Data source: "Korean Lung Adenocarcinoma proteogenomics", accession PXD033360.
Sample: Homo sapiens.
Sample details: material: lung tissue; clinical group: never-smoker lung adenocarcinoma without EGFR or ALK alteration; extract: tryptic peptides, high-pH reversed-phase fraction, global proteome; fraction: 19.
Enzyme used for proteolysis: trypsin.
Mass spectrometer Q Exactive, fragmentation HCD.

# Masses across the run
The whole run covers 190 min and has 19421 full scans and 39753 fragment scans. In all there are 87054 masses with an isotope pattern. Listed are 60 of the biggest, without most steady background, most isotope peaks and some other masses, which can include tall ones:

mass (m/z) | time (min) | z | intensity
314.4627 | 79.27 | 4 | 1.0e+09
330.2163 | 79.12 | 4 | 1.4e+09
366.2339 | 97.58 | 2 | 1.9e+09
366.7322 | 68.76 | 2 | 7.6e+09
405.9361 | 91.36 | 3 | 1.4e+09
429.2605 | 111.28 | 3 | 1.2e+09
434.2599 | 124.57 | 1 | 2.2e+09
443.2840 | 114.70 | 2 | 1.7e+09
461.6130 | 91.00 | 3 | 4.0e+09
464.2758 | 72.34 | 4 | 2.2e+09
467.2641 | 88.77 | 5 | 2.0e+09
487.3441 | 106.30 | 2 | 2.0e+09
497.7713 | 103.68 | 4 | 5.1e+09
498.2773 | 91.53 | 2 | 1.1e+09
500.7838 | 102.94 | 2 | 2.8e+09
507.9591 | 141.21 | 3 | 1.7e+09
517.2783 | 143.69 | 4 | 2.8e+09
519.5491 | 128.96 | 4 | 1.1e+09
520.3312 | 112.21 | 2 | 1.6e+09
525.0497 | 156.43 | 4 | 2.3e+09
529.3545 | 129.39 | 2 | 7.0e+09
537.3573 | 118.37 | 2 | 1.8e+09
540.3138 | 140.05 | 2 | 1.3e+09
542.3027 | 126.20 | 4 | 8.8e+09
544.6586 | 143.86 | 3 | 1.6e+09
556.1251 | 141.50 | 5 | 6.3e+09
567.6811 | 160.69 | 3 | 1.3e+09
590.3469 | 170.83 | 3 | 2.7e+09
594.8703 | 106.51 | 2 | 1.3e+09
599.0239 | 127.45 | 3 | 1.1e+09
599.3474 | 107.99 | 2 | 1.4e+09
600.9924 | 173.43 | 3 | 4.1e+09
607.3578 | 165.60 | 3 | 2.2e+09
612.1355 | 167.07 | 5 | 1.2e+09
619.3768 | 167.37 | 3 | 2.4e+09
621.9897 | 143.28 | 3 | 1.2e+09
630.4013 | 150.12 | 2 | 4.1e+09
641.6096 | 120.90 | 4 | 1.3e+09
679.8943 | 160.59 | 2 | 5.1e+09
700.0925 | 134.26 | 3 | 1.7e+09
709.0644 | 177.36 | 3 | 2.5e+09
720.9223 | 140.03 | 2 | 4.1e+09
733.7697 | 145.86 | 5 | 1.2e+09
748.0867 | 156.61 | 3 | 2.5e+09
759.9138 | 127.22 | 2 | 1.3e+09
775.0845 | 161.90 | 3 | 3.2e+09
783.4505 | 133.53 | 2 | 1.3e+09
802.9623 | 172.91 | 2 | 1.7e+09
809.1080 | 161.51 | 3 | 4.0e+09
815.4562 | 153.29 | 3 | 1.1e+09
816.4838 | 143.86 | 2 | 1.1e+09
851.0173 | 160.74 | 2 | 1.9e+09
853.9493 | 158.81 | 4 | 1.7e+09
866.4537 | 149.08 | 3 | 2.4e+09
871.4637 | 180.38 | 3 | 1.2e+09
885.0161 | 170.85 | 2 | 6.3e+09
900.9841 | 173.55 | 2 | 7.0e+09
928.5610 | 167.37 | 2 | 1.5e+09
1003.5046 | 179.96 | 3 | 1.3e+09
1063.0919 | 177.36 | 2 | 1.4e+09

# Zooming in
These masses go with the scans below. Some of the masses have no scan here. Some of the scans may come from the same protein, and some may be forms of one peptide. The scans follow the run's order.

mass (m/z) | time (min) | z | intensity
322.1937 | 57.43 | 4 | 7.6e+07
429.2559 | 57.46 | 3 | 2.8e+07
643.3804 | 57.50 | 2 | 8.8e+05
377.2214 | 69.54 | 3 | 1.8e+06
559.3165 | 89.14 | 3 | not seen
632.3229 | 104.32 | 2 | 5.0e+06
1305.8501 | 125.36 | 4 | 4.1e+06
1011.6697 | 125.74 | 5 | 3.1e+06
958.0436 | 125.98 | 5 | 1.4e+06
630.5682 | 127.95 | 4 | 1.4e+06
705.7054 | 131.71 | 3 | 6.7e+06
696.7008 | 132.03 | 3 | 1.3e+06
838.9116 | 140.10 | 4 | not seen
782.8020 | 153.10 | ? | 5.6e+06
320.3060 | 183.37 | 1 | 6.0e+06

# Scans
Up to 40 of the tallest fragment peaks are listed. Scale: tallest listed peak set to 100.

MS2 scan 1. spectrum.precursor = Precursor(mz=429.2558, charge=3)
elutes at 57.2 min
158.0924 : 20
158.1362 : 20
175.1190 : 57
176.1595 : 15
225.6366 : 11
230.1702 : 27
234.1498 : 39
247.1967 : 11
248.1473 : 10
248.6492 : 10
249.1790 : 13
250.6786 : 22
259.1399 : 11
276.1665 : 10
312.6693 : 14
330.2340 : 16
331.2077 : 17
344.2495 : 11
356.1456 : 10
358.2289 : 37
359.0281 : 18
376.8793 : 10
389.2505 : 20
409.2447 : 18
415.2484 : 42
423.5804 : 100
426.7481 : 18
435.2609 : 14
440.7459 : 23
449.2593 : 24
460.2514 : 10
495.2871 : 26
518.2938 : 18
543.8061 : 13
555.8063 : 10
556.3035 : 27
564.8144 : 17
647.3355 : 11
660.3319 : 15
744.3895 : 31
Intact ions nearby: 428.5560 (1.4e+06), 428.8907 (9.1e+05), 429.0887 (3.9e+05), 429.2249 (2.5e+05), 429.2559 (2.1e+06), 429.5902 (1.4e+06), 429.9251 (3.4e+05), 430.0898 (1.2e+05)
Best candidate: [TMT6plex]-RRPEEITR
Confidence in the match: 99%
Source protein: Mucin-5AC (MUC5AC, P98088)
Matched peaks: y(1)-NH3 158.0924 | y(1) 175.1190 | tag ion 230.1702 | y(2)-NH3 259.1399 | y(2) 276.1665 | internal PEE 356.1456 | y(3) 389.2505 | prec-NH3^3 423.5804 | b(5)-NH3^2 440.7459 | b(5)^2 449.2593 | y(4) 518.2938 | y(5) 647.3355 | y(6) 744.3895

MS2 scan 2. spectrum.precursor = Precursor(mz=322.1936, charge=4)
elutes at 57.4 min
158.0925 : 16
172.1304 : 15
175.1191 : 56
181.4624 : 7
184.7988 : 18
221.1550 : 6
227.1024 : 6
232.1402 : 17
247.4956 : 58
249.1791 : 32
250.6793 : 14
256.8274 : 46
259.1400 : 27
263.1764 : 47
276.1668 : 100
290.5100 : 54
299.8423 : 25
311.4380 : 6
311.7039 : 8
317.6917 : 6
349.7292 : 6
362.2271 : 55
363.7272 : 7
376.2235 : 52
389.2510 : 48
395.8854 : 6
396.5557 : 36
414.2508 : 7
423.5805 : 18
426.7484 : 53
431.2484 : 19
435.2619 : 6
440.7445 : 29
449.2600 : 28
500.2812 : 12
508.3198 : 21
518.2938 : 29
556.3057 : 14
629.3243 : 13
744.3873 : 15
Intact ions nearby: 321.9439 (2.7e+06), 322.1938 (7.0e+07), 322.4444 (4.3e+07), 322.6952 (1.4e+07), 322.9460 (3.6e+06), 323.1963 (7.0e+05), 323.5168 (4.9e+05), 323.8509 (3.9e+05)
Same neutral mass as scan 1, in a different charge state and at about the same time. The peaks in common include that scan's b(5)^2, y(1), y(2), y(3), y(4) and y(6).
Best candidate: [TMT6plex]-RRPEEITR
Confidence in the match: 99%
Source protein: Mucin-5AC (MUC5AC, P98088)
Matched peaks: y(1)-NH3 158.0925 | y(1) 175.1191 | b(2)^3 181.4624 | internal PE 227.1024 | b(4)^3 256.8274 | y(2)-NH3 259.1400 | b(2)-NH3^2 263.1764 | y(2) 276.1668 | b(5)^3 299.8423 | b(3)-NH3^2 311.7039 | prec-H2O^4 317.6917 | b(4)-NH3^2 376.2235 | y(3) 389.2510 | b(5)-NH3^2 440.7445 | b(5)^2 449.2600 | y(4)-H2O 500.2812 | y(4) 518.2938 | y(5)-H2O 629.3243 | y(6) 744.3873

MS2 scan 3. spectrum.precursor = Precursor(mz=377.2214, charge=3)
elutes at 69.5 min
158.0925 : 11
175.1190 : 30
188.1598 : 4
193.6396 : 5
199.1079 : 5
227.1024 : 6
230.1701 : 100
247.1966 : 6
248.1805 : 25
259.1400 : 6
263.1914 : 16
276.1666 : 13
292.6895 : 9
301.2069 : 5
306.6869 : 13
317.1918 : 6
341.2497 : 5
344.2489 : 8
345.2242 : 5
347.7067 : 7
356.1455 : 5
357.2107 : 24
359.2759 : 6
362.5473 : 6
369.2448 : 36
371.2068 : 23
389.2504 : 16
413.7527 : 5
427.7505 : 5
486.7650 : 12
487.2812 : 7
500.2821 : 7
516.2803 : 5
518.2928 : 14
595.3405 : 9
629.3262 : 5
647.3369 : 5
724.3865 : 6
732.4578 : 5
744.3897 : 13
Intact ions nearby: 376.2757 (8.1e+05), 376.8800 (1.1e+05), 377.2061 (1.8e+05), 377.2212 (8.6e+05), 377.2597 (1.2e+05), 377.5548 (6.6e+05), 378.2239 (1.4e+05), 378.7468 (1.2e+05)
Relative to scan 2, this peptide measures about 156.10 Da lighter. Recurring here: scan 2's y(1), y(2), y(3), y(4) and y(6). Moved by the same mass, divided by the ion's charge: that scan's b(5)^2 to 371.2068 (b(4)^2 here).
Best candidate: [TMT6plex]-RPEEITR
Confidence in the match: 99%
Source protein: Mucin-5AC (MUC5AC, P98088)
Matched peaks: y(1)-NH3 158.0925 | y(1) 175.1190 | b(1)^2 193.6396 | tag ion 230.1701 | y(2)-NH3 259.1400 | y(2) 276.1666 | b(3)^2 306.6869 | internal PEE 356.1455 | b(4)^2 371.2068 | y(3) 389.2504 | b(5)^2 427.7505 | y(4)-H2O 500.2821 | y(4) 518.2928 | b(3)-NH3 595.3405 | y(5)-H2O 629.3262 | y(5) 647.3369 | b(4)-NH3 724.3865 | y(6) 744.3897

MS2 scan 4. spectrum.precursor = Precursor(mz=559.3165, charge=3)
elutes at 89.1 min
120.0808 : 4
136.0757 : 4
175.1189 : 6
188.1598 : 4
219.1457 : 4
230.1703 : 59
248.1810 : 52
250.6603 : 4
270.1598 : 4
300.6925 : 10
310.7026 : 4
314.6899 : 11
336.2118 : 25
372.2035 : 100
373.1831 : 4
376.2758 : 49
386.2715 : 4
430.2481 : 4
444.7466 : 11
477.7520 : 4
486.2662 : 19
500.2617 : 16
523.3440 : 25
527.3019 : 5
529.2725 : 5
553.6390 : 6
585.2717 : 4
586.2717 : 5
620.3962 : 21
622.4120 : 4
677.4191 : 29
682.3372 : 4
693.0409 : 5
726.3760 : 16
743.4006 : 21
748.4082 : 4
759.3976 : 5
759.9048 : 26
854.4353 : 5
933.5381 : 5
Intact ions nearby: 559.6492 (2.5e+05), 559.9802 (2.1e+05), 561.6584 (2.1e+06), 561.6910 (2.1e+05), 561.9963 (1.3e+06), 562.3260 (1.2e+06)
Best candidate: [TMT6plex]-RNQDQQGPFK[TMT6plex]
Confidence in the match: 99%
Source protein: Mucin-5AC (MUC5AC, P98088)
Matched peaks: Imm-F 120.0808 | tag ion 230.1703 | b(2)^2 250.6603 | y(3)^2 310.7026 | b(3)^2 314.6899 | b(4)^2 372.2035 | y(1) 376.2758 | b(1) 386.2715 | b(6)^2 500.2617 | y(2) 523.3440 | prec-NH3^3 553.6390 | y(3) 620.3962 | y(4) 677.4191 | b(4)-NH3 726.3760 | b(4) 743.4006 | b(5)-NH3 854.4353 | y(6) 933.5381

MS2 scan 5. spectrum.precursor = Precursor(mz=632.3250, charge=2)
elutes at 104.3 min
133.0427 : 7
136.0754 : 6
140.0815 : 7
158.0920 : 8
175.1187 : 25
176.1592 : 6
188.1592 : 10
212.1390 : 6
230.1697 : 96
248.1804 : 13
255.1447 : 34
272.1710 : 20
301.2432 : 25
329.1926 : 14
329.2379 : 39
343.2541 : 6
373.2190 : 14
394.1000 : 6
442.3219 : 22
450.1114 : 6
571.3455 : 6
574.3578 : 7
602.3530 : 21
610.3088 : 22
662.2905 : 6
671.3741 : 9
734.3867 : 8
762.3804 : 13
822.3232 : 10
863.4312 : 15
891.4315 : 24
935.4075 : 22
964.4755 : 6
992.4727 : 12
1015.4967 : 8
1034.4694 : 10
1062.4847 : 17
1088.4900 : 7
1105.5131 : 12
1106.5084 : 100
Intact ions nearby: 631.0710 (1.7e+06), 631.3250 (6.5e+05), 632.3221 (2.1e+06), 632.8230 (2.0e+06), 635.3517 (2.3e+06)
Best candidate: [TMT6plex]-VLC[Carbamidomethyl]C[Carbamidomethyl]ETPR
Confidence in the match: 99%
Source protein: Mucin-5AC (MUC5AC, P98088)
Matched peaks: Imm-C(cam) 133.0427 | y(1)-NH3 158.0920 | y(1) 175.1187 | tag ion 230.1697 | y(2)-NH3 255.1447 | y(2) 272.1710 | a(1) 301.2432 | b(1) 329.2379 | y(3) 373.2190 | b(2) 442.3219 | internal C[Carbamidomethyl]C[Carbamidomethyl]E 450.1114 | a(3) 574.3578 | b(3) 602.3530 | y(5) 662.2905 | a(4) 734.3867 | b(4) 762.3804 | y(6) 822.3232 | a(5) 863.4312 | b(5) 891.4315 | y(7) 935.4075 | a(6) 964.4755 | b(6) 992.4727

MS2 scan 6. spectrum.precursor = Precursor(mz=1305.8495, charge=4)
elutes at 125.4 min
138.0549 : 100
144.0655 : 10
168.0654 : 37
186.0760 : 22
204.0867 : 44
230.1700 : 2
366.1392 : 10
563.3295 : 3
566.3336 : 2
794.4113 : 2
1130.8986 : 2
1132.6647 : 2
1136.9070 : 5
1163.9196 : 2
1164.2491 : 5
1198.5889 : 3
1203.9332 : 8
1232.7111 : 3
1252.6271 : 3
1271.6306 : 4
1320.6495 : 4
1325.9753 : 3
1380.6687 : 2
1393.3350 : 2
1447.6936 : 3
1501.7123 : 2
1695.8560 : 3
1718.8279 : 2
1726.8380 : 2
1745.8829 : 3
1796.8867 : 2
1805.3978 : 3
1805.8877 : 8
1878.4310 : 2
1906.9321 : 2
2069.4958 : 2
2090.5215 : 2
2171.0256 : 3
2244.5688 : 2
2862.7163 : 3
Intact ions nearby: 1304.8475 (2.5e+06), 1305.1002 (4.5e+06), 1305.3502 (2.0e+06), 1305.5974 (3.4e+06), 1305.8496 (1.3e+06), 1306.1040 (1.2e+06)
Best candidate: no reliable match

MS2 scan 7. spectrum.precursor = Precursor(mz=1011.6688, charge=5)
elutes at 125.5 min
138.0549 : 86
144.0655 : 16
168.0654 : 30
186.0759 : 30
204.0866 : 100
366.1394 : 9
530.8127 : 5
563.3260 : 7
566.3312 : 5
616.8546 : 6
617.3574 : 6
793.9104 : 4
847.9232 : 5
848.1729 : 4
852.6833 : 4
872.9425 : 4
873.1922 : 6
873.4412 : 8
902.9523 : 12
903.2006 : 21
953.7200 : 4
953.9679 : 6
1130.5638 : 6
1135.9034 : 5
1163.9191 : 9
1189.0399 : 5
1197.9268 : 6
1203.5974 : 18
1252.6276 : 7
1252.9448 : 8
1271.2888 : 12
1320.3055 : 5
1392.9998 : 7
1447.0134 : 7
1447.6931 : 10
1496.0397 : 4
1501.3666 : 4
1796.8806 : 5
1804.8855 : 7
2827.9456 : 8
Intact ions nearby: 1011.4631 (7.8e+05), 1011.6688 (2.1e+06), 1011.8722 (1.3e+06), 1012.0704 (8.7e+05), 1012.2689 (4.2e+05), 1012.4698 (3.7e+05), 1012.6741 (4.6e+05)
Best candidate: [TMT6plex]-K[TMT6plex]GETWATPN[Glycan:HexNAc5Hex3Fuc1]C[Carbamidomethyl]SEATC[Carbamidomethyl]EGNNVISLRPR at M+1
Confidence in the match: 90%
Source protein: Mucin-5AC (MUC5AC, P98088)
Matched peaks: oxonium HexNAc fragment 138.0549 | oxonium HexNAc fragment 144.0655 | oxonium HexNAc-2H2O 168.0654 | oxonium HexNAc-H2O 186.0759 | oxonium HexNAc 204.0866 | oxonium HexHexNAc 366.1394 | b(5)^2 530.8127 | y(10)^2 563.3260 | b(6)^2 566.3312 | b(7)^2 616.8546 | b(7)^2 13C 617.3574 | y(14)^2 793.9104 | Y1^4 902.9523 | Y1^4 13C 903.2006 | Y2^4 953.7200 | Y2^4 13C 953.9679 | Y0^3 1135.9034 | Y1^3 1203.5974 | Y2^3 1271.2888 | Y1^2 1804.8855

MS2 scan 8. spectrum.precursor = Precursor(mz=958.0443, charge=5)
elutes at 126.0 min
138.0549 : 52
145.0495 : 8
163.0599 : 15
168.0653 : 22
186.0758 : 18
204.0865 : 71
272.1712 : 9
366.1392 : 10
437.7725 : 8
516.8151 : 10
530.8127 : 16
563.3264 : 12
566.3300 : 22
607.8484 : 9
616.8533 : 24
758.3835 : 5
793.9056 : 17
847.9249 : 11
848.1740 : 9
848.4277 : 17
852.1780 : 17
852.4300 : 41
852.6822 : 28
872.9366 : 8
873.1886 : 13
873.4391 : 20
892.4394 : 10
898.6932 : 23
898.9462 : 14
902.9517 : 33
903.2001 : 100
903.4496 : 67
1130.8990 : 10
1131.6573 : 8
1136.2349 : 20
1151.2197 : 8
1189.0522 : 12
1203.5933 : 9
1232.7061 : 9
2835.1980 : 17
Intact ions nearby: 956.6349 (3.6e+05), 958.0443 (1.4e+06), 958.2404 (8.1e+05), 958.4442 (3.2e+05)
Best candidate: [TMT6plex]-K[TMT6plex]GETWATPN[Glycan:HexNAc2Hex6]C[Carbamidomethyl]SEATC[Carbamidomethyl]EGNNVISLRPR at M+2
Confidence in the match: 90%
Source protein: Mucin-5AC (MUC5AC, P98088)
Matched peaks: oxonium HexNAc fragment 138.0549 | oxonium HexNAc-2H2O 168.0653 | oxonium HexNAc-H2O 186.0758 | oxonium HexNAc 204.0865 | y(2) 272.1712 | oxonium HexHexNAc 366.1392 | b(4)^2 437.7725 | b(5)^2 530.8127 | y(10)^2 563.3264 | b(6)^2 566.3300 | b(7)-H2O^2 607.8484 | b(7)^2 616.8533 | y(13)^2 758.3835 | y(14)^2 793.9056 | Y0^4 852.1780 | Y0^4 13C 852.4300 | Y0^4 13C2 852.6822 | Y1^4 902.9517 | Y1^4 13C 903.2001 | Y1^4 13C2 903.4496 | b(6) 1131.6573 | Y1^3 1203.5933 | b(7) 1232.7061

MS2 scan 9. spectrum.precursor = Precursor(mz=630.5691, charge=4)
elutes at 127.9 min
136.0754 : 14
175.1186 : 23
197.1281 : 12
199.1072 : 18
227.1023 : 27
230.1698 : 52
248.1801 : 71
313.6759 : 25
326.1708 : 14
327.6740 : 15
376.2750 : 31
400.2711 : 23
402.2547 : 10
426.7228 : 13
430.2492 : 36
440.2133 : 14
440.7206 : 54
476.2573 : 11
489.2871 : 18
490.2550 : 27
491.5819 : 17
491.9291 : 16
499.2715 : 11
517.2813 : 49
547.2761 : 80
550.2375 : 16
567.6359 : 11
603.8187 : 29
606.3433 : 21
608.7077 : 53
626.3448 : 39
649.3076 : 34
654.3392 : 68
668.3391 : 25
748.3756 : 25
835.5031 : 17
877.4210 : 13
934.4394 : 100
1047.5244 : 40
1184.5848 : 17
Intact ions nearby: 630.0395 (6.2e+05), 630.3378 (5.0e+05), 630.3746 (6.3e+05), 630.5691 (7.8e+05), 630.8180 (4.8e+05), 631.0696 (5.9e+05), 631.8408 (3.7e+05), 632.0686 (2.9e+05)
Best candidate: [TMT6plex]-AESHPEVNIEHLGQ[Deamidated]VVQC[Carbamidomethyl]SR
Confidence in the match: 99%
Source protein: Mucin-5AC (MUC5AC, P98088)
Matched peaks: y(1) 175.1186 | internal PE-CO 199.1072 | internal PE 227.1023 | tag ion 230.1698 | internal PEV 326.1708 | b(4)^2 327.6740 | a(2) 402.2547 | b(2) 430.2492 | internal PEVN 440.2133 | b(6)^2 440.7206 | a(3) 489.2871 | b(7)^2 490.2550 | b(11)^3 491.5819 | b(3)-H2O 499.2715 | b(3) 517.2813 | b(8)^2 547.2761 | y(4) 550.2375 | b(9)^2 603.8187 | a(4) 626.3448 | y(5) 649.3076 | b(4) 654.3392 | b(10)^2 668.3391 | y(6) 748.3756 | y(7) 877.4210 | y(8) 934.4394 | y(9) 1047.5244 | y(10) 1184.5848

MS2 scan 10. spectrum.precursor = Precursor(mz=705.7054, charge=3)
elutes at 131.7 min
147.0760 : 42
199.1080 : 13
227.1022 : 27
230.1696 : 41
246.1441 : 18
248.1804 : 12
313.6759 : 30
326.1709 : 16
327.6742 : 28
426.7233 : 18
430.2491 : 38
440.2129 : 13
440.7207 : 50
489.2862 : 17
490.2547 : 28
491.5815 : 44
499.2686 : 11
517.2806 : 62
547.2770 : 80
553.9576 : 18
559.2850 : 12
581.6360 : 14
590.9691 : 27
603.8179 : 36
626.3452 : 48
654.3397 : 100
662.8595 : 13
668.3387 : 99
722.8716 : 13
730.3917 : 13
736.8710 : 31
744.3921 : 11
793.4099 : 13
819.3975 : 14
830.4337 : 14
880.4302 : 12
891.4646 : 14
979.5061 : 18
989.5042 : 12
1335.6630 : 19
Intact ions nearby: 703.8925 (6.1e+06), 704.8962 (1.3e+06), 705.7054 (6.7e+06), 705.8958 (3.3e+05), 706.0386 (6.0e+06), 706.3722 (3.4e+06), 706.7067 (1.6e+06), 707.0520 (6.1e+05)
Relative to scan 9, the neutral mass is about 404.15 Da lighter. Shared peaks include that scan's b(3), b(4), b(4)^2, b(6)^2, b(7)^2, b(8)^2, b(9)^2 and b(10)^2.
Best candidate: [TMT6plex]-AESHPEVNIEHLGQVVQ
Confidence in the match: 99%
Source protein: Mucin-5AC (MUC5AC, P98088)
Matched peaks: y(1) 147.0760 | internal PE-CO 199.1080 | internal PE 227.1022 | tag ion 230.1696 | y(2) 246.1441 | internal PEV 326.1709 | b(4)^2 327.6742 | b(2) 430.2491 | internal PEVN 440.2129 | b(6)^2 440.7207 | a(3) 489.2862 | b(7)^2 490.2547 | b(3)-H2O 499.2686 | b(3) 517.2806 | b(8)^2 547.2770 | b(9)^2 603.8179 | y(6)-NH3 626.3452 | b(4) 654.3397 | b(10)^2 668.3387 | y(13)-NH3^2 722.8716 | b(11)^2 736.8710 | b(12)^2 793.4099 | b(6) 880.4302 | y(8)-H2O 891.4646 | b(7) 979.5061 | b(10) 1335.6630

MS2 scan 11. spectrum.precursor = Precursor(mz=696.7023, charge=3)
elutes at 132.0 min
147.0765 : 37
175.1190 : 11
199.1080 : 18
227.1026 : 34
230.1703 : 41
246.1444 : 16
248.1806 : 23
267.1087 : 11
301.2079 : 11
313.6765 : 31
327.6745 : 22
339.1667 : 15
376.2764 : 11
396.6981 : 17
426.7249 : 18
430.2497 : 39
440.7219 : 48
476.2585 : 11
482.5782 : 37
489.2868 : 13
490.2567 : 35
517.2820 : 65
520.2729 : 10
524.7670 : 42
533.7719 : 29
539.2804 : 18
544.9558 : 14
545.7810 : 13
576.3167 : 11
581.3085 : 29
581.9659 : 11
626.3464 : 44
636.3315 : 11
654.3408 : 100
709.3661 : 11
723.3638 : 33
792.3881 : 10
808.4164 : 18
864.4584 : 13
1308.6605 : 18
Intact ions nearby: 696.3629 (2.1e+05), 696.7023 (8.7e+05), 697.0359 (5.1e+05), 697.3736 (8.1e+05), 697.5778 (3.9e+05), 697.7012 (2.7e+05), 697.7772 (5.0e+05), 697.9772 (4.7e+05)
Best candidate: [TMT6plex]-AESHPEVSIEHLGQVVQ
Confidence in the match: 99%
Source protein: Mucin-5AC (MUC5AC, P98088)
Matched peaks: y(1) 147.0765 | internal PE-CO 199.1080 | internal PE 227.1026 | tag ion 230.1703 | y(2) 246.1444 | internal EH 267.1087 | b(1) 301.2079 | b(4)^2 327.6745 | b(2) 430.2497 | b(6)^2 440.7219 | a(3) 489.2868 | b(7)^2 490.2567 | b(3) 517.2820 | b(8)-H2O^2 524.7670 | b(8)^2 533.7719 | b(9)-H2O^2 581.3085 | y(6)-NH3 626.3464 | b(4)-H2O 636.3315 | b(4) 654.3408 | y(13)-NH3^2 709.3661 | b(11)^2 723.3638 | b(13)^2 808.4164 | b(10) 1308.6605

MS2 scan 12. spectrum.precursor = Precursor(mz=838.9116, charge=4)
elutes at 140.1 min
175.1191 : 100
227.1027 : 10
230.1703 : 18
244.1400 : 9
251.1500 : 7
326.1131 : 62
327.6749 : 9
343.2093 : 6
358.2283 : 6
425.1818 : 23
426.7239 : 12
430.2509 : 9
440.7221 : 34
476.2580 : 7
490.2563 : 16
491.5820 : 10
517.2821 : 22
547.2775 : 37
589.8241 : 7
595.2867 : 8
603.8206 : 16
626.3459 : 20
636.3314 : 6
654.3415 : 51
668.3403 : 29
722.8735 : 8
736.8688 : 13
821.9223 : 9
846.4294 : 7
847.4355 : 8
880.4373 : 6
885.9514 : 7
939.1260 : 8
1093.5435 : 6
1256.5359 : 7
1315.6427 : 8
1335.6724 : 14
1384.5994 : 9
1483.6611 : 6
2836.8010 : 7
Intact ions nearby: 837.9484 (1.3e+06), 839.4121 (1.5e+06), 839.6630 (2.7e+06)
Compared with scan 10, this peptide measures about 1237.52 Da heavier. The peaks in common include that scan's b(6), b(6)^2, b(7)^2, b(8)^2, b(9)^2, b(10), b(10)^2 and b(11)^2. Shifted by that mass: scan 10's y(1) to 1384.5994 (y(11) here), y(2) to 1483.6611 (y(12) here).
Best candidate: [TMT6plex]-AESHPEVNIEHLGQVVQC[Carbamidomethyl]SREEGLVC[Trioxidation]R
Confidence in the match: 90%
Source protein: Mucin-5AC (MUC5AC, P98088)
Matched peaks: y(1) 175.1191 | internal PE 227.1027 | tag ion 230.1703 | internal SR 244.1400 | internal HL 251.1500 | y(2) 326.1131 | b(4)^2 327.6749 | y(3) 425.1818 | b(2) 430.2509 | b(6)^2 440.7221 | b(7)^2 490.2563 | b(11)^3 491.5820 | b(3) 517.2821 | b(8)^2 547.2775 | y(5) 595.2867 | b(9)^2 603.8206 | a(4) 626.3459 | b(4)-H2O 636.3314 | b(4) 654.3415 | b(10)^2 668.3403 | b(11)^2 736.8688 | b(13)^2 821.9223 | b(6) 880.4373 | b(14)^2 885.9514 | b(23)^3 939.1260 | b(8) 1093.5435 | y(10) 1256.5359 | b(10) 1335.6724 | y(11) 1384.5994 | y(12) 1483.6611

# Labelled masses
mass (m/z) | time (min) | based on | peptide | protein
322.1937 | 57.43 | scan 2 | [TMT6plex]-RRPEEITR | MUC5AC
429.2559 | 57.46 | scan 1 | [TMT6plex]-RRPEEITR | MUC5AC
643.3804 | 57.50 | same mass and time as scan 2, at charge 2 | [TMT6plex]-RRPEEITR | MUC5AC
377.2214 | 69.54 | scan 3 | [TMT6plex]-RPEEITR | MUC5AC
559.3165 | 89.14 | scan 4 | [TMT6plex]-RNQDQQGPFK[TMT6plex] | MUC5AC
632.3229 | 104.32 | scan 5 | [TMT6plex]-VLC[Carbamidomethyl]C[Carbamidomethyl]ETPR | MUC5AC
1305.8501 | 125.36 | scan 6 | unassigned | -
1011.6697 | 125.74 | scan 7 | [TMT6plex]-K[TMT6plex]GETWATPN[Glycan:HexNAc5Hex3Fuc1]C[Carbamidomethyl]SEATC[Carbamidomethyl]EGNNVISLRPR at M+1 | MUC5AC
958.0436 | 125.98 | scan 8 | [TMT6plex]-K[TMT6plex]GETWATPN[Glycan:HexNAc2Hex6]C[Carbamidomethyl]SEATC[Carbamidomethyl]EGNNVISLRPR at M+2 | MUC5AC
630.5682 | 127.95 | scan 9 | [TMT6plex]-AESHPEVNIEHLGQ[Deamidated]VVQC[Carbamidomethyl]SR | MUC5AC
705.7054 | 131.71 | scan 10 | [TMT6plex]-AESHPEVNIEHLGQVVQ | MUC5AC
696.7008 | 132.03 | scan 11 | [TMT6plex]-AESHPEVSIEHLGQVVQ | MUC5AC
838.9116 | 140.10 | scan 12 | [TMT6plex]-AESHPEVNIEHLGQVVQC[Carbamidomethyl]SREEGLVC[Trioxidation]R | MUC5AC
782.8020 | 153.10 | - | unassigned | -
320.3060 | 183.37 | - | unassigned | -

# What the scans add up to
- Scans 1, 2, 3, 4, 5, 7, 8, 9, 10, 11 and 12: 9 peptides of Mucin-5AC (MUC5AC, P98088). These scans cover residues 1782-1789, 1820-1829, 1838-1845, 3273-3289, 4678-4704 and 4861-4886 of its 5654 residues.